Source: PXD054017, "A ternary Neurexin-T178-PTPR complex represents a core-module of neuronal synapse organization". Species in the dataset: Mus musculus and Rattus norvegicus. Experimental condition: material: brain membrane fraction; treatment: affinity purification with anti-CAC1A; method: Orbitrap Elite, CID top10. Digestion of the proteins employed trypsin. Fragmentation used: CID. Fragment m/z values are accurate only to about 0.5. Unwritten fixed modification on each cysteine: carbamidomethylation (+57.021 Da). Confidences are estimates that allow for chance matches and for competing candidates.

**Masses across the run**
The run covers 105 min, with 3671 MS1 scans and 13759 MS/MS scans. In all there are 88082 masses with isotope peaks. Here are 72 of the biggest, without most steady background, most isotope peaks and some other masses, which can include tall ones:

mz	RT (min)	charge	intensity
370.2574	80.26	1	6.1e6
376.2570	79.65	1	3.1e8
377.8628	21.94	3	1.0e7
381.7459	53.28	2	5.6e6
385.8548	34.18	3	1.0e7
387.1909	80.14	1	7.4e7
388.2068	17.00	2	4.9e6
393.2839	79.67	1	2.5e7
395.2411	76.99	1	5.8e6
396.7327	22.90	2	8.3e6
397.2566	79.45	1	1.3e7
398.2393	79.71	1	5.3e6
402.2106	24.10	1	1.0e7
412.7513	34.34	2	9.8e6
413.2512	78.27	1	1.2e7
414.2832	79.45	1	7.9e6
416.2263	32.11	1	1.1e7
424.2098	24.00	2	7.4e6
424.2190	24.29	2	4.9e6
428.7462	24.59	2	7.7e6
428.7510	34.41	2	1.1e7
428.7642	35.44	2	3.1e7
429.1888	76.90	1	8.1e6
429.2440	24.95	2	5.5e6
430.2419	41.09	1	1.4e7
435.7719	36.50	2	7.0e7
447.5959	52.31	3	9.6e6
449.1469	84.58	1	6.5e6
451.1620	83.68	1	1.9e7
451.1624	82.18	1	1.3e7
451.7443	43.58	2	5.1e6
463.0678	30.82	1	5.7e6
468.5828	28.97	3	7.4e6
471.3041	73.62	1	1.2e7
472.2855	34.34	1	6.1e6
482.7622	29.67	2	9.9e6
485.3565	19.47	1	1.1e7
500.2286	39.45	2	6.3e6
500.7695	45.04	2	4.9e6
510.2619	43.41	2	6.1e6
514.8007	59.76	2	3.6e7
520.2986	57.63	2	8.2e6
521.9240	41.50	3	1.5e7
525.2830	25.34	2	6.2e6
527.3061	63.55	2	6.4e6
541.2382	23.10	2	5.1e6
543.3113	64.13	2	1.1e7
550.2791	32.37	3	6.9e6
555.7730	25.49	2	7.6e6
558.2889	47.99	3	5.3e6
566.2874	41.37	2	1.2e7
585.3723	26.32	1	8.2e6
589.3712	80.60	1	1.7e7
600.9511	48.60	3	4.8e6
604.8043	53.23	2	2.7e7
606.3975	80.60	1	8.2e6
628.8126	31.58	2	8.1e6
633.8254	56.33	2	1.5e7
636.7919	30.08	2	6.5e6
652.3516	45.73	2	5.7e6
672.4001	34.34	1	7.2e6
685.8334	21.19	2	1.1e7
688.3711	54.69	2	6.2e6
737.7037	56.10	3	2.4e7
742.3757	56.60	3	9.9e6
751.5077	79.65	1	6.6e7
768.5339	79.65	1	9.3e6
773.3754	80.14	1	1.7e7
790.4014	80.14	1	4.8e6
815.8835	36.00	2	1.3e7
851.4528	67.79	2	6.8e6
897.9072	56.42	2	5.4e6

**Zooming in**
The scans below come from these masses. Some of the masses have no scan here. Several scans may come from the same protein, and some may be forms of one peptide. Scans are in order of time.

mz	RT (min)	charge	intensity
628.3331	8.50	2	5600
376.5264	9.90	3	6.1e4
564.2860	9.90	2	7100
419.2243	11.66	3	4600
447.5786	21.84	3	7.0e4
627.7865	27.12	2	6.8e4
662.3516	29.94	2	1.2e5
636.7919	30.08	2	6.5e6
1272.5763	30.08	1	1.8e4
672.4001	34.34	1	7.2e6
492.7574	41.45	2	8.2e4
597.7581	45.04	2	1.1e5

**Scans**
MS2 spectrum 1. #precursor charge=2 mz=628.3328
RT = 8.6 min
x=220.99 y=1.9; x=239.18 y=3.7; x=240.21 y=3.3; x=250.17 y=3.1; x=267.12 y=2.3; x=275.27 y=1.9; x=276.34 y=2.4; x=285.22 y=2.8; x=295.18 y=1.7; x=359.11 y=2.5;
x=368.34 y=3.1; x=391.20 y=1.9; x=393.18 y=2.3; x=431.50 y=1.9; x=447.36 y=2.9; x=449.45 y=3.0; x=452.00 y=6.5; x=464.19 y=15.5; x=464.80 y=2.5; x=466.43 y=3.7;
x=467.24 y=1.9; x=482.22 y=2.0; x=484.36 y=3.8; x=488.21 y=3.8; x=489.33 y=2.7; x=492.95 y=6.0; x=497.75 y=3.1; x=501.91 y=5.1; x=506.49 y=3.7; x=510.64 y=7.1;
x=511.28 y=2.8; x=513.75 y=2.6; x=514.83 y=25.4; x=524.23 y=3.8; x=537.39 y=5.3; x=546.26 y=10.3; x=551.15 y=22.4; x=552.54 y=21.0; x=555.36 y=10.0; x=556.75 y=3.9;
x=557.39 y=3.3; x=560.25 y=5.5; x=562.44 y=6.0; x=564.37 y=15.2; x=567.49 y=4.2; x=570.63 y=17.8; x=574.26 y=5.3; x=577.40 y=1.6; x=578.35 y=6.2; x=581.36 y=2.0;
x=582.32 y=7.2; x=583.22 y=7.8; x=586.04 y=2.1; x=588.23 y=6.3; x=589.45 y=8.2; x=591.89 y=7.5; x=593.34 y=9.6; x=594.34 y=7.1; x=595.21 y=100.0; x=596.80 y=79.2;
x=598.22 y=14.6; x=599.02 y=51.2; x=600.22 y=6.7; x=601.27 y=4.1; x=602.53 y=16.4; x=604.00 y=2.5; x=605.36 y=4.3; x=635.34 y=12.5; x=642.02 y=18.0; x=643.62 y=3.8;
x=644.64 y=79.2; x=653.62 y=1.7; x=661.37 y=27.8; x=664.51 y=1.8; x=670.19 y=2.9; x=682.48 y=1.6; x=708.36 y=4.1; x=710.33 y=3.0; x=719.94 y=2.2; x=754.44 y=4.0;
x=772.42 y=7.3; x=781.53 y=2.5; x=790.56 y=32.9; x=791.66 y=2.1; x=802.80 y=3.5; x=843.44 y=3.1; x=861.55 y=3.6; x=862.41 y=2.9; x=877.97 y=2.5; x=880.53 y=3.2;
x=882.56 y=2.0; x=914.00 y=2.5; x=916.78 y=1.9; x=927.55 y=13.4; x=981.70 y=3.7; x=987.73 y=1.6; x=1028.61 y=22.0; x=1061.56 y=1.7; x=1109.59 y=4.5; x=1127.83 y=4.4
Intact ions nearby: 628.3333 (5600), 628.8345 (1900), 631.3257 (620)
What each peak is:
  275.27 y3
  661.37 y7
  790.56 y8
  927.55 y9
  464.19 y9^2
  1028.61 y10
  514.83 y10^2
  564.37 y11^2
  466.43 b4
  595.21 b5
  682.48 b6
  880.53 b8
  981.70 b9
  557.39 y6-NH3
  772.42 y8-H2O
  449.45 b4-NH3
  578.35 b5-NH3
  567.49 a5
  555.36 b11^2 or y11-H2O^2
  791.66 y8 13C
Proposed sequence: KVTHESPTTGAK [99%]
Protein: BTB domain containing 2 (Btbd2, E9PY28, Mus musculus)

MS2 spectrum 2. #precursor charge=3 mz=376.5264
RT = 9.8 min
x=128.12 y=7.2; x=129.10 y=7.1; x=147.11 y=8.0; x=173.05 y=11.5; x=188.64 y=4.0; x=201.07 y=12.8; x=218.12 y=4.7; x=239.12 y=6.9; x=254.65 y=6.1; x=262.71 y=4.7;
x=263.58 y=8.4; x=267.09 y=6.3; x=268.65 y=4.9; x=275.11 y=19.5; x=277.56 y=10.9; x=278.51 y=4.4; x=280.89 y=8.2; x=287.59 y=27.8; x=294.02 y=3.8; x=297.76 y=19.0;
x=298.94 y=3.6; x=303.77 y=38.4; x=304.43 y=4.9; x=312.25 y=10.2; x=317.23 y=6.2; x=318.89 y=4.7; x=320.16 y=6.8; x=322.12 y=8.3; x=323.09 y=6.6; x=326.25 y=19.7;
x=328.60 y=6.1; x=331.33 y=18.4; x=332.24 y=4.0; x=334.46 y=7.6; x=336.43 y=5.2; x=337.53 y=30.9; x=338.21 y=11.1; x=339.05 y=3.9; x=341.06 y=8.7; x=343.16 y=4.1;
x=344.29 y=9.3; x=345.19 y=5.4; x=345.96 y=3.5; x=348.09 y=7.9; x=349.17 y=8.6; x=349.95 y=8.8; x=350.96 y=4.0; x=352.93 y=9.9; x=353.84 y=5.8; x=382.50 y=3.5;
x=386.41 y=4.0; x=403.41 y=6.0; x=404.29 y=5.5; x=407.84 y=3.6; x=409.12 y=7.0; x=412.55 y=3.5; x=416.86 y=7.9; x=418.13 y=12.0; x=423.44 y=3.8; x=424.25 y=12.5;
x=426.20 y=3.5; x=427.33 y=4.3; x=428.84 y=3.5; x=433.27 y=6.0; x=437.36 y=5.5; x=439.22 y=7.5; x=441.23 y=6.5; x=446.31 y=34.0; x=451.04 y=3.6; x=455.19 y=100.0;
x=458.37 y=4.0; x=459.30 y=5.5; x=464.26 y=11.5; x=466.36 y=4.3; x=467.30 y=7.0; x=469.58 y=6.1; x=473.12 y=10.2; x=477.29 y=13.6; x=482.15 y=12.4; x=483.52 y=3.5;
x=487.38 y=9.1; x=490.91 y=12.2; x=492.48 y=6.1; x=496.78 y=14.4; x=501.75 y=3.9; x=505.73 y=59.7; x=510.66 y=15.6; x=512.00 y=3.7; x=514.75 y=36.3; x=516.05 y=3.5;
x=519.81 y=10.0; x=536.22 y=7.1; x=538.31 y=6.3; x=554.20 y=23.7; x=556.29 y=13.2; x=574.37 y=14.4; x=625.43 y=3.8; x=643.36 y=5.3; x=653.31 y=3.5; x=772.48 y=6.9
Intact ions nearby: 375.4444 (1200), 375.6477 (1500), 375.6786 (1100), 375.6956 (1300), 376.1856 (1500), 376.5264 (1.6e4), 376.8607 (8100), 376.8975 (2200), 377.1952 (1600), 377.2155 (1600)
Against scan 1, the neutral mass is about 128.09 Da lighter. Recurring here: scan 1's y3, y9^2 and y10^2. Moved by the same mass: scan 1's b4 to 338.21 (b3 here), b5 to 467.30 (b4 here), b6 to 554.20 (b5 here).
What each peak is:
  147.11 y1
  218.12 y2
  275.11 y3
  477.29 y5
  574.37 y6
  287.59 y6^2
  331.33 y7^2
  464.26 y9^2
  514.75 y10^2
  201.07 b2
  338.21 b3
  467.30 b4
  554.20 b5
  277.56 b5^2
  326.25 b6^2
  556.29 y6-H2O
  505.73 y10-H2O^2
  320.16 b3-H2O
  173.05 a2
Proposed sequence: VTHESPTTGAK [99%]
Protein: BTB domain containing 2 (Btbd2, E9PY28, Mus musculus)

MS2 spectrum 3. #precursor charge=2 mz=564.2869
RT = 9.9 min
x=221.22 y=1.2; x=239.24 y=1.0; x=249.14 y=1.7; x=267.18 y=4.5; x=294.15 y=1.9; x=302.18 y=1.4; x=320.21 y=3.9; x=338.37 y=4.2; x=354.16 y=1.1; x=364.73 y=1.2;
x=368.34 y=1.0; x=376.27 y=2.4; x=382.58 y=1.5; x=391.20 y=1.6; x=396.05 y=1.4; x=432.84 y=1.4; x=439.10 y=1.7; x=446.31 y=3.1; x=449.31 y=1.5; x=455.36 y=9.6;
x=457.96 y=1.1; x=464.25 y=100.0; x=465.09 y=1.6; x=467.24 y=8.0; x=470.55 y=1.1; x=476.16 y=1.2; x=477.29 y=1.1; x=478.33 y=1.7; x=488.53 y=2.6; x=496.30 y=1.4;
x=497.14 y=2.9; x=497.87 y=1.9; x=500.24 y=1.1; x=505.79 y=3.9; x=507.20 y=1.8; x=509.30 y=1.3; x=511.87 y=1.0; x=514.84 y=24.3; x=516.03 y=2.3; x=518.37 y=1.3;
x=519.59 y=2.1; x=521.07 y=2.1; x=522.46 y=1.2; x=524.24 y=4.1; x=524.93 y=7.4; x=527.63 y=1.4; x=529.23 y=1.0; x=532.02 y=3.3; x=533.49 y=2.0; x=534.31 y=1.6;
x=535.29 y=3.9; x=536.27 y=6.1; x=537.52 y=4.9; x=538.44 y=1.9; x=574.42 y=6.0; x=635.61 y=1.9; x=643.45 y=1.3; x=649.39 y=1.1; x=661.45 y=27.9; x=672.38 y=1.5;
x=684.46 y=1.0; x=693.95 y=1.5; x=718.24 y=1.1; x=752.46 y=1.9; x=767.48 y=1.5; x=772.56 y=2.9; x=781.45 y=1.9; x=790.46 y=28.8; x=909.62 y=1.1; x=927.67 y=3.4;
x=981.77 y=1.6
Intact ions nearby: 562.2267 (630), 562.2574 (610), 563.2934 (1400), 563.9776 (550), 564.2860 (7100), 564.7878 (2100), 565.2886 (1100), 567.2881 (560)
The same neutral mass as scan 2, in a different charge state and at about the same time. Recurring here: that scan's b3, b4, y6, y9^2 and y10^2.
What each peak is:
  376.27 y4
  574.42 y6
  661.45 y7
  790.46 y8
  927.67 y9
  464.25 y9^2
  514.84 y10^2
  338.37 b3
  467.24 b4
  772.56 y8-H2O
  455.36 y9-H2O^2
  505.79 y10-H2O^2
  320.21 b3-H2O
  536.27 b5-H2O
Proposed sequence: VTHESPTTGAK [99%]
Protein: BTB domain containing 2 (Btbd2, E9PY28, Mus musculus)

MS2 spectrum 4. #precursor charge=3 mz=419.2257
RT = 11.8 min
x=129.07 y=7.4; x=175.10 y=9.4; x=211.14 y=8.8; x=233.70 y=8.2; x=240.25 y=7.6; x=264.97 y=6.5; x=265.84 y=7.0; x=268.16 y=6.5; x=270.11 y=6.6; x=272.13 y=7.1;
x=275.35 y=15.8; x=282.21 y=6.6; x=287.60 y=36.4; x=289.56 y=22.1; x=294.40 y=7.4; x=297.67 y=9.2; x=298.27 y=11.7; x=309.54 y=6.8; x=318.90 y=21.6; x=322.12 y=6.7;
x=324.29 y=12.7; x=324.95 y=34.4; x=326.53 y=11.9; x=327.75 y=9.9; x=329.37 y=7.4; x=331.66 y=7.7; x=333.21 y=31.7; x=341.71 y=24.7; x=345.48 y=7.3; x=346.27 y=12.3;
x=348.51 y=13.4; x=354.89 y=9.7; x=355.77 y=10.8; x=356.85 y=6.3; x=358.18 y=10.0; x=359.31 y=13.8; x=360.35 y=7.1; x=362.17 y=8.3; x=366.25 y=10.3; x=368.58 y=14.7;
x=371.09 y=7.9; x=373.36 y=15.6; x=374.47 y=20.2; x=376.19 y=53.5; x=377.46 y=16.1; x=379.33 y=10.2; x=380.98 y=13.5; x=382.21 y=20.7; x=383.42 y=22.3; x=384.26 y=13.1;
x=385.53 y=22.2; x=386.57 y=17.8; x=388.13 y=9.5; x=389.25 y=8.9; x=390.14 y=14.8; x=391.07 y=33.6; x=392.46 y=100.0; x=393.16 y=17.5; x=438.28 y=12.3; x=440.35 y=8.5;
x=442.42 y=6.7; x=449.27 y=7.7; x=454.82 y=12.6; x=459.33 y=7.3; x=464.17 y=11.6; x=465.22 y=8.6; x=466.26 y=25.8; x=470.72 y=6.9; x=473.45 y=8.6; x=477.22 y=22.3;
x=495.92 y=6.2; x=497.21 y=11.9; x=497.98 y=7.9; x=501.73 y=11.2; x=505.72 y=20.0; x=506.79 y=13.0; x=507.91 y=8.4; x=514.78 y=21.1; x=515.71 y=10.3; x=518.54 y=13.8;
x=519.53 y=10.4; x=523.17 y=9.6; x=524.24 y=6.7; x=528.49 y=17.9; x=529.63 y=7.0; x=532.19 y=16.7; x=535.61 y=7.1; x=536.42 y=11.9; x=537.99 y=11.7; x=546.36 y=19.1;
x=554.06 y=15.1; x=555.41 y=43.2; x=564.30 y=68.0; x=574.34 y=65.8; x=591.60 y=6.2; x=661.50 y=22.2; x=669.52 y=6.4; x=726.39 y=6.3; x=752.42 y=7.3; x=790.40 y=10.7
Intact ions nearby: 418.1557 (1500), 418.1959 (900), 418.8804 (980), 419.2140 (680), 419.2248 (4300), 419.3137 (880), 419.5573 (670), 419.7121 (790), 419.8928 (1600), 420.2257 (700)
Same neutral mass as scan 1, at another charge, but 3 min later. Recurring here: scan 1's b4, y8, y9^2, y10^2 and y11^2.
What each peak is:
  376.19 y4
  477.22 y5
  574.34 y6
  287.60 y6^2
  790.40 y8
  464.17 y9^2
  514.78 y10^2
  564.30 y11^2
  466.26 b4
  233.70 b4^2
  298.27 b5^2
  341.71 b6^2
  390.14 b7^2
  555.41 b11^2
  129.07 y1-H2O
  358.18 y4-H2O
  459.33 y5-H2O
  211.14 b2-NH3
  449.27 b4-NH3
  438.28 a4
Proposed sequence: KVTHESPTTGAK [99%]
Protein: BTB domain containing 2 (Btbd2, E9PY28, Mus musculus)

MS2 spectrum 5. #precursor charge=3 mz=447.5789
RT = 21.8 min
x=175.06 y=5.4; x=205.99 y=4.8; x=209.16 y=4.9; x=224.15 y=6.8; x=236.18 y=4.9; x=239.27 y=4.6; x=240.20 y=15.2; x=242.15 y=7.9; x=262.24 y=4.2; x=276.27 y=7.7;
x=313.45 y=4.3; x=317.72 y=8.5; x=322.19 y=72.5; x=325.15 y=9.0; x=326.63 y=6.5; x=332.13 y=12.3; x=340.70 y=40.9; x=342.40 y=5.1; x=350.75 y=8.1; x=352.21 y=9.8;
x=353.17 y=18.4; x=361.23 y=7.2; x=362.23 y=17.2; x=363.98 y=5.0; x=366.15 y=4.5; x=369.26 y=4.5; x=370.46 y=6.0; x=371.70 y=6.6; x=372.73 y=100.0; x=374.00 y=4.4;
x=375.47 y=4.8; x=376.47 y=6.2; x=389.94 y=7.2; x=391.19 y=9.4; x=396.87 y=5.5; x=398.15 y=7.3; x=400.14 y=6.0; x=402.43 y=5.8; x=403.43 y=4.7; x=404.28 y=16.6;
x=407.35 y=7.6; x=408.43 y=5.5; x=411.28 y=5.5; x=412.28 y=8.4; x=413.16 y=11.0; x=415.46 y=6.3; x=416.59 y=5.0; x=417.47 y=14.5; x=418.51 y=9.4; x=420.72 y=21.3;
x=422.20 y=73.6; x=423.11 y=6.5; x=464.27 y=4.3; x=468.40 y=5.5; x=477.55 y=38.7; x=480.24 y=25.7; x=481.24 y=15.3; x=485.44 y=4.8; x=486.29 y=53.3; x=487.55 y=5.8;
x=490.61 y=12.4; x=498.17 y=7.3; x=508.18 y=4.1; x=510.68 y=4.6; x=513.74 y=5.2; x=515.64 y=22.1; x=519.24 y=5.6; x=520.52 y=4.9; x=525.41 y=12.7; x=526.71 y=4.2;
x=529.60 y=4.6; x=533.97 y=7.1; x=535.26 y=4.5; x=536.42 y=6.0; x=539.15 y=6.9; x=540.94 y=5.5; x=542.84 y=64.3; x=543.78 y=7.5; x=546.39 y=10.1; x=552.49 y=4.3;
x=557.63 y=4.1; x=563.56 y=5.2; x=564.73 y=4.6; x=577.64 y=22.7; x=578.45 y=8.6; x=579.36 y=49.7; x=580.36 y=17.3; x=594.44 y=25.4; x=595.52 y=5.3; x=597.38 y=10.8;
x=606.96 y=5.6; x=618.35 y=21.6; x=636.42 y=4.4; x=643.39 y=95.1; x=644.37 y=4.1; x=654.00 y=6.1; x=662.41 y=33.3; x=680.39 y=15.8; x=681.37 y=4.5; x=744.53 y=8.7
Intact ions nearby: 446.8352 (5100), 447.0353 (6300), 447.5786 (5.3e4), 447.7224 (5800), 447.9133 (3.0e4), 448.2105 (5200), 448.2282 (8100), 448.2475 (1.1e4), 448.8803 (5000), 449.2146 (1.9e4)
What each peak is:
  175.06 y1
  546.39 y4
  643.39 y5
  322.19 y5^2
  744.53 y6
  372.73 y6^2
  422.20 y7^2
  486.29 y8^2
  542.84 y9^2
  498.17 b4
  597.38 b5
  240.20 b2-NH3
  352.21 b3-H2O
  353.17 b3-NH3
  480.24 b4-H2O
  680.39 b6-H2O
  340.70 b6-H2O^2
  644.37 y5 13C
  681.37 b6-H2O 13C
Proposed sequence: QQLQVTPENKR [99%]
Protein: BTB domain containing 2 (Btbd2, E9PY28, Mus musculus)

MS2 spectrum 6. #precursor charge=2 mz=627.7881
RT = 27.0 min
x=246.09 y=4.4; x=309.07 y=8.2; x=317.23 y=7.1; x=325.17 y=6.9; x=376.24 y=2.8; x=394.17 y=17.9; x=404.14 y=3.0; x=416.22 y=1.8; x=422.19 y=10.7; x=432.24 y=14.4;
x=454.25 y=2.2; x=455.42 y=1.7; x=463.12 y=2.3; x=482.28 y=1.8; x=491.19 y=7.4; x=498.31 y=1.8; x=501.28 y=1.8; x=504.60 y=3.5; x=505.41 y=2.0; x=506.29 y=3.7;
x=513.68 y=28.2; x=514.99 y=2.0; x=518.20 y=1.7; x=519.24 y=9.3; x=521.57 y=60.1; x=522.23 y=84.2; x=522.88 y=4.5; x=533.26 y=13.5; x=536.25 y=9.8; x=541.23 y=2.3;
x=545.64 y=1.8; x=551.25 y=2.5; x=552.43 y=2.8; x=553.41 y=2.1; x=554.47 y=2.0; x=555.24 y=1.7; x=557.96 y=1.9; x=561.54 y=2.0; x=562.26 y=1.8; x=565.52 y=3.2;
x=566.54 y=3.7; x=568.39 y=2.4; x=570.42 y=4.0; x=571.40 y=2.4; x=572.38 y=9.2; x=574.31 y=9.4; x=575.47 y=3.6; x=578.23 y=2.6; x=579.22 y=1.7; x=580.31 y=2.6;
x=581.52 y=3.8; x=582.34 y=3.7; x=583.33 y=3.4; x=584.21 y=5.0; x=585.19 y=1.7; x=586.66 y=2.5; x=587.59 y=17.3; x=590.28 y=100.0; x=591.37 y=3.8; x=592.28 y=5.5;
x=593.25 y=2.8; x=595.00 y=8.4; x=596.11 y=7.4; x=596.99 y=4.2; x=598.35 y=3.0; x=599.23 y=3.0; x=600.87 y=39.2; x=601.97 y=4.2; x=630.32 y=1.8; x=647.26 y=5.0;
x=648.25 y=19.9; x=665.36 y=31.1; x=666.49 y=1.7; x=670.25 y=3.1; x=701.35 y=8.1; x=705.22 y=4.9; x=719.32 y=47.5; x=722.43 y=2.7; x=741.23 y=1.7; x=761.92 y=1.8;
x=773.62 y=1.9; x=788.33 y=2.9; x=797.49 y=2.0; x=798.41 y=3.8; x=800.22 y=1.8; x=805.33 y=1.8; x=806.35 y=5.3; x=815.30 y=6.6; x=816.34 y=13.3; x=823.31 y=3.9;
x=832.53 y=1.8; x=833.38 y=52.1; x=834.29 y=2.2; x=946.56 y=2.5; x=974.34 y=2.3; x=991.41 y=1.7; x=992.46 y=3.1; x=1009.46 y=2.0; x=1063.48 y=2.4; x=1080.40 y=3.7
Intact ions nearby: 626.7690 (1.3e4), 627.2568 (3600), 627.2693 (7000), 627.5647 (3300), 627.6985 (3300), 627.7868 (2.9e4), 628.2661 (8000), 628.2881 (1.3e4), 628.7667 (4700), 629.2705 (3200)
What each peak is:
  246.09 y2
  317.23 y3
  432.24 y4
  533.26 y5
  590.28 y6
  719.32 y7
  833.38 y8
  522.23 y10^2
  309.07 b3
  422.19 b4
  536.25 b5
  665.36 b6
  722.43 b7
  823.31 b8
  1009.46 b10
  1080.40 b11
  701.35 y7-H2O
  815.30 y8-H2O
  816.34 y8-NH3
  404.14 b4-H2O
  519.24 b5-NH3
  647.26 b6-H2O
  648.25 b6-NH3
  705.22 b7-NH3
  806.35 b8-NH3
  992.46 b10-NH3
  1063.48 b11-NH3
  394.17 a4
  591.37 y6 13C
  666.49 b6 13C
  834.29 y8 13C
Proposed sequence: D[Dehydrated]NPLNEGTDAAR [90%]
Protein: Synaptogyrin-1 (Syngr1, O55100, Mus musculus)

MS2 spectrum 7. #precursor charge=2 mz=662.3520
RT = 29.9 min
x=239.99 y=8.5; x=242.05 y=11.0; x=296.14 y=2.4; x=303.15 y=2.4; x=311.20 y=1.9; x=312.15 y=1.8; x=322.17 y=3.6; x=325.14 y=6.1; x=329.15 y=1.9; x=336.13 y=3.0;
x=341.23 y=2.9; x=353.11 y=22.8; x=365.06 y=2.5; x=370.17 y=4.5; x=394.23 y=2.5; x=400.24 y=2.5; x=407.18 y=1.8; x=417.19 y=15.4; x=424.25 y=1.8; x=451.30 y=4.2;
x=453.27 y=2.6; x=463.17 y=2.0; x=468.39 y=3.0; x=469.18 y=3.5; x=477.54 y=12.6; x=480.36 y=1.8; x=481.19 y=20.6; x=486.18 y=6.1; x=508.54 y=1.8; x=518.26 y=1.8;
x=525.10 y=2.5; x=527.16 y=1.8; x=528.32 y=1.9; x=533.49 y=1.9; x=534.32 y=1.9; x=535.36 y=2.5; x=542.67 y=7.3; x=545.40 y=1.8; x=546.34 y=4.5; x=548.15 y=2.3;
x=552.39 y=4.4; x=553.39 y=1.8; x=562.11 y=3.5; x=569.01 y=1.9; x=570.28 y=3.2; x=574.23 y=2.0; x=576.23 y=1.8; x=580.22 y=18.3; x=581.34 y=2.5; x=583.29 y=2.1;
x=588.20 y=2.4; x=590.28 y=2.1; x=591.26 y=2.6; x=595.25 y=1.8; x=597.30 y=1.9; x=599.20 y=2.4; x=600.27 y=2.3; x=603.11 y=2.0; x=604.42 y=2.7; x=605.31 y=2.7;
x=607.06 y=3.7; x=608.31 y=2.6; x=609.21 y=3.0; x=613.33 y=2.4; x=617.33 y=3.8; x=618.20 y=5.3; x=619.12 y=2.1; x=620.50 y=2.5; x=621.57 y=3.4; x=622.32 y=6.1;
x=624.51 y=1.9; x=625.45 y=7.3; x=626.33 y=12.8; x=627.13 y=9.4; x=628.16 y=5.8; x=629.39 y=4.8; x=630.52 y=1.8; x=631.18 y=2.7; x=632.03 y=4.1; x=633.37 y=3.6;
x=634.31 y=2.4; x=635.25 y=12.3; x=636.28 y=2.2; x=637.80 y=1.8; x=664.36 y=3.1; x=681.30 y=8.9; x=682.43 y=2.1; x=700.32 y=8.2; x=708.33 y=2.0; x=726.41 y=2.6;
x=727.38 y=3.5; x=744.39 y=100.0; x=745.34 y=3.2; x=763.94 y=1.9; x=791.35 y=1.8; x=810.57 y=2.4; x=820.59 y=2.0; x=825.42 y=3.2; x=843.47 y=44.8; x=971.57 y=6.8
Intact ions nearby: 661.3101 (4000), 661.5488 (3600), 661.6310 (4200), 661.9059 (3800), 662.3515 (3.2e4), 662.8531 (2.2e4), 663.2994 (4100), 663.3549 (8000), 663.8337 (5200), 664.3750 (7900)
Against scan 5, the neutral mass is about 17.03 Da lighter. The peaks in common include that scan's y4 and y6. Shifted by that mass: that scan's b4 to 481.19, b5 to 580.22.
What each peak is:
  303.15 y2
  417.19 y3
  546.34 y4
  744.39 y6
  843.47 y7
  971.57 y8
  239.99 b2
  353.11 b3
  481.19 b4
  580.22 b5
  681.30 b6
  626.33 y5-NH3
  726.41 y6-H2O
  825.42 y7-H2O
  336.13 b3-NH3
  664.36 b6-NH3
  325.14 a3
  453.27 a4
  581.34 b5 13C
  682.43 b6 13C
  745.34 y6 13C
Proposed sequence: [Gln->pyro-Glu]-QQLQVTPENKR [99%]
Protein: BTB domain containing 2 (Btbd2, E9PY28, Mus musculus)

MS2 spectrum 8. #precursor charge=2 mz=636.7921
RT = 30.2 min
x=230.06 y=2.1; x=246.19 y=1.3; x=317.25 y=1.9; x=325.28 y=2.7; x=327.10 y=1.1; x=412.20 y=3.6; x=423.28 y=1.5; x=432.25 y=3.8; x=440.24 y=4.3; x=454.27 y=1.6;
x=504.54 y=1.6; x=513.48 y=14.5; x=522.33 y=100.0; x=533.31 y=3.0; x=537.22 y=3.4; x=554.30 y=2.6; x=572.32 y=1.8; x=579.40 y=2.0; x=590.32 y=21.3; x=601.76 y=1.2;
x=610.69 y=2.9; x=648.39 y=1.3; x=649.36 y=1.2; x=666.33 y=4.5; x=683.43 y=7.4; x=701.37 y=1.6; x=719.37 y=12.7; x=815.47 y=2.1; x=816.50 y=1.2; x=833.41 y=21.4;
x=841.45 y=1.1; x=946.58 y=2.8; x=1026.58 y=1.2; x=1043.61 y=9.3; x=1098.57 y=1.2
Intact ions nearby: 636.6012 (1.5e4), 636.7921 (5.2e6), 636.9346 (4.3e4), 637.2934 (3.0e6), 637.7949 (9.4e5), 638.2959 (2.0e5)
Against scan 6, the neutral mass is about 18.01 Da heavier. Recurring here: that scan's y2, y3, y4, y5, y6, y7, y8 and y10^2. Moved by the same mass: scan 6's b4 to 440.24, b5 to 554.30, b6 to 683.43, b8 to 841.45.
What each peak is:
  246.19 y2
  317.25 y3
  432.25 y4
  533.31 y5
  590.32 y6
  719.37 y7
  833.41 y8
  946.58 y9
  1043.61 y10
  522.33 y10^2
  230.06 b2
  440.24 b4
  554.30 b5
  683.43 b6
  841.45 b8
  572.32 y6-H2O
  701.37 y7-H2O
  815.47 y8-H2O
  513.48 y10-H2O^2
  537.22 b5-NH3
  666.33 b6-NH3
  412.20 a4
  816.50 y8-H2O 13C
Proposed sequence: DNPLNEGTDAAR [99%]
Protein: Synaptogyrin-1 (Syngr1, O55100, Mus musculus)

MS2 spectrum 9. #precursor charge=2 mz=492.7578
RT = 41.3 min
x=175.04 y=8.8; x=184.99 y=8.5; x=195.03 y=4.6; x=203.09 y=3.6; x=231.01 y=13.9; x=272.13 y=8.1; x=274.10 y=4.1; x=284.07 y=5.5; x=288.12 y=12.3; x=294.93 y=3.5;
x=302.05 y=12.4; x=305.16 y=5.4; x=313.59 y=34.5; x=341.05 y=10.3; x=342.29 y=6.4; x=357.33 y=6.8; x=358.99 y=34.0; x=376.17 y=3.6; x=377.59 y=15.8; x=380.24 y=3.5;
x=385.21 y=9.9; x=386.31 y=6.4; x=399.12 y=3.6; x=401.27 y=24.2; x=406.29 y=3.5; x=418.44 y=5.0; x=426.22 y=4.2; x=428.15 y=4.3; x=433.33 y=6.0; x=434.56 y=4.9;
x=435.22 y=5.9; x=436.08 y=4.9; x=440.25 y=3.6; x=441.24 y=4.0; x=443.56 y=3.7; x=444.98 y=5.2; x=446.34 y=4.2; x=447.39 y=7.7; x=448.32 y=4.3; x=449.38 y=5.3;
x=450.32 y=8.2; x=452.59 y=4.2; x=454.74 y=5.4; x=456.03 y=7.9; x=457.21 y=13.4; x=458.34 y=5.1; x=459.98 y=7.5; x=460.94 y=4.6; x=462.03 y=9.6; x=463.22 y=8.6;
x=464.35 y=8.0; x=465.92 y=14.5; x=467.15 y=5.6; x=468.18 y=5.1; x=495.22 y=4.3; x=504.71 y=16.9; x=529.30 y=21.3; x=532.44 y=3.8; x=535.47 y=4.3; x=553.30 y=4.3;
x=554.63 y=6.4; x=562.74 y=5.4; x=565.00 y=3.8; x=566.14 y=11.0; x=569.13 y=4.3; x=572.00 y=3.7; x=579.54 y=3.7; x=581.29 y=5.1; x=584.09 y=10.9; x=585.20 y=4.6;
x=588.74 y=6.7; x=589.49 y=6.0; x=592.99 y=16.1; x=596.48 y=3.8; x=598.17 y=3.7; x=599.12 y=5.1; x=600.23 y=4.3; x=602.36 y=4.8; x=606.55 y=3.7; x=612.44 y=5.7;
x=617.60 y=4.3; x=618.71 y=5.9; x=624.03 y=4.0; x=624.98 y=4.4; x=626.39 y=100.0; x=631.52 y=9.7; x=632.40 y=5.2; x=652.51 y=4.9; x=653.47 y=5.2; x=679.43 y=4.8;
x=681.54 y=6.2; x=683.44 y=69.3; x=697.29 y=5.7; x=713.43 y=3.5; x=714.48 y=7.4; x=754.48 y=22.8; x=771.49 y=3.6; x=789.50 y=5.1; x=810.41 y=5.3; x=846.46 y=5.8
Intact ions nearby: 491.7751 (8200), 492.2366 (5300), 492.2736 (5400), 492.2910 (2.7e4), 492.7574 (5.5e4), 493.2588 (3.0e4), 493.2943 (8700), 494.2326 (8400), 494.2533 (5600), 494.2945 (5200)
What each peak is:
  175.04 y1
  288.12 y2
  401.27 y3
  529.30 y5
  626.39 y6
  313.59 y6^2
  683.44 y7
  754.48 y8
  377.59 y8^2
  231.01 b2
  302.05 b3
  358.99 b4
  584.09 b7
  697.29 b8
  810.41 b9
  284.07 b3-H2O
  341.05 b4-H2O
  495.22 b6-H2O
  566.14 b7-H2O
  203.09 a2
  274.10 a3
  585.20 b7 13C
Proposed sequence: DDAGPGALLR [99%]
Protein: BTB domain containing 2 (Btbd2, E9PY28, Mus musculus)

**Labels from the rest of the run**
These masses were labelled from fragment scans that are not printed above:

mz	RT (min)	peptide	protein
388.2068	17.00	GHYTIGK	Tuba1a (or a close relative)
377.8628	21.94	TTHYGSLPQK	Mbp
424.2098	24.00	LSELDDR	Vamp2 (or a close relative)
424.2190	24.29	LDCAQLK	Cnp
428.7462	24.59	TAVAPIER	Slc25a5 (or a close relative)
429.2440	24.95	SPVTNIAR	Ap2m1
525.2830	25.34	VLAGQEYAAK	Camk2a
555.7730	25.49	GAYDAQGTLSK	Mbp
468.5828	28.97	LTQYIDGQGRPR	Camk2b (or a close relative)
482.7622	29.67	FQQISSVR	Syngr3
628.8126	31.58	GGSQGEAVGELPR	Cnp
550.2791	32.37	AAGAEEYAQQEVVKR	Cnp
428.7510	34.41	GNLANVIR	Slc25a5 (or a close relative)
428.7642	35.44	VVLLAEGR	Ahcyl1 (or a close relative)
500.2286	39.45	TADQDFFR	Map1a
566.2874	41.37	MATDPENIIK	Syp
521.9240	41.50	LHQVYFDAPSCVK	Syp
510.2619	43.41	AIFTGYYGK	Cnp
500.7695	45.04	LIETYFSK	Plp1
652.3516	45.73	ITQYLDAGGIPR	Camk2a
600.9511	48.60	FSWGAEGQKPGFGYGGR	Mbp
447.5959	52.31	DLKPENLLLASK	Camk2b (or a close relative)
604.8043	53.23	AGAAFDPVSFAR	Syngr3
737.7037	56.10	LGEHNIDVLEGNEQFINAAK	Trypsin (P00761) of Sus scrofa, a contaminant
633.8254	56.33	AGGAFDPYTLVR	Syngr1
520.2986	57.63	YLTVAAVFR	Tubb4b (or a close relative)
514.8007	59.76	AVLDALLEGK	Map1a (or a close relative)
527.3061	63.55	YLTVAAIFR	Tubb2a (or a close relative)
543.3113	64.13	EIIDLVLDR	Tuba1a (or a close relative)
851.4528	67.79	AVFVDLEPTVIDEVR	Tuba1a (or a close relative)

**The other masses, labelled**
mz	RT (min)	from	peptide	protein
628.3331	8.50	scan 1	KVTHESPTTGAK	Btbd2
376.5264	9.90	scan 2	VTHESPTTGAK	Btbd2
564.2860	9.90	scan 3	VTHESPTTGAK	Btbd2
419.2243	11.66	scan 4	KVTHESPTTGAK	Btbd2
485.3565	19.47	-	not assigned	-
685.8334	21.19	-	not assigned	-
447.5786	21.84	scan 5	QQLQVTPENKR	Btbd2
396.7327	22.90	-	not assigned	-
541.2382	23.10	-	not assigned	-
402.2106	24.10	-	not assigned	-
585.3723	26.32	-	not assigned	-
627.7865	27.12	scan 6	D[Dehydrated]NPLNEGTDAAR	Syngr1
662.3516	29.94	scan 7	[Gln->pyro-Glu]-QQLQVTPENKR	Btbd2
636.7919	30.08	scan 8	DNPLNEGTDAAR	Syngr1
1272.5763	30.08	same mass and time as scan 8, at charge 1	DNPLNEGTDAAR	Syngr1
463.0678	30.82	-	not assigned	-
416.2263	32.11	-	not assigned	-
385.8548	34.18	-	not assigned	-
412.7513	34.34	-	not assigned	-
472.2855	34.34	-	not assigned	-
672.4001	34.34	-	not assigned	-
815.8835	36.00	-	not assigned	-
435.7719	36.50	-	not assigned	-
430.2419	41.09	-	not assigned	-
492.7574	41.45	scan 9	DDAGPGALLR	Btbd2
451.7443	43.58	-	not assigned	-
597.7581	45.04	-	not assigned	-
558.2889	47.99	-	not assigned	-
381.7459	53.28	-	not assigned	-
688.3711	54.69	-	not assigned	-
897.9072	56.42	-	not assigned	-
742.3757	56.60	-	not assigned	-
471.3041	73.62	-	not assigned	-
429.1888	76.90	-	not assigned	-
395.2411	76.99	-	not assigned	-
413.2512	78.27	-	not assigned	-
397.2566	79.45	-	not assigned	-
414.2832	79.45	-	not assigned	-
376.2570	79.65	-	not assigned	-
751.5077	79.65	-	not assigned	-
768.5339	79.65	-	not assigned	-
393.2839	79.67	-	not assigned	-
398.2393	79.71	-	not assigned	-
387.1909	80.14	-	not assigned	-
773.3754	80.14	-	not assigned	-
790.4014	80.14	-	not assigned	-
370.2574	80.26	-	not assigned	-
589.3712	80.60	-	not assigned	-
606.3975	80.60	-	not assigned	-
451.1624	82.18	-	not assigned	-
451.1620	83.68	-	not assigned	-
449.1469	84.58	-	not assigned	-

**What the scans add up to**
- Scans 1, 2, 3, 4, 5, 7 and 9: 4 peptides of BTB domain containing 2 (Btbd2, E9PY28, Mus musculus). These scans cover residues 64-73, 280-290 and 468-479 of its 508 residues.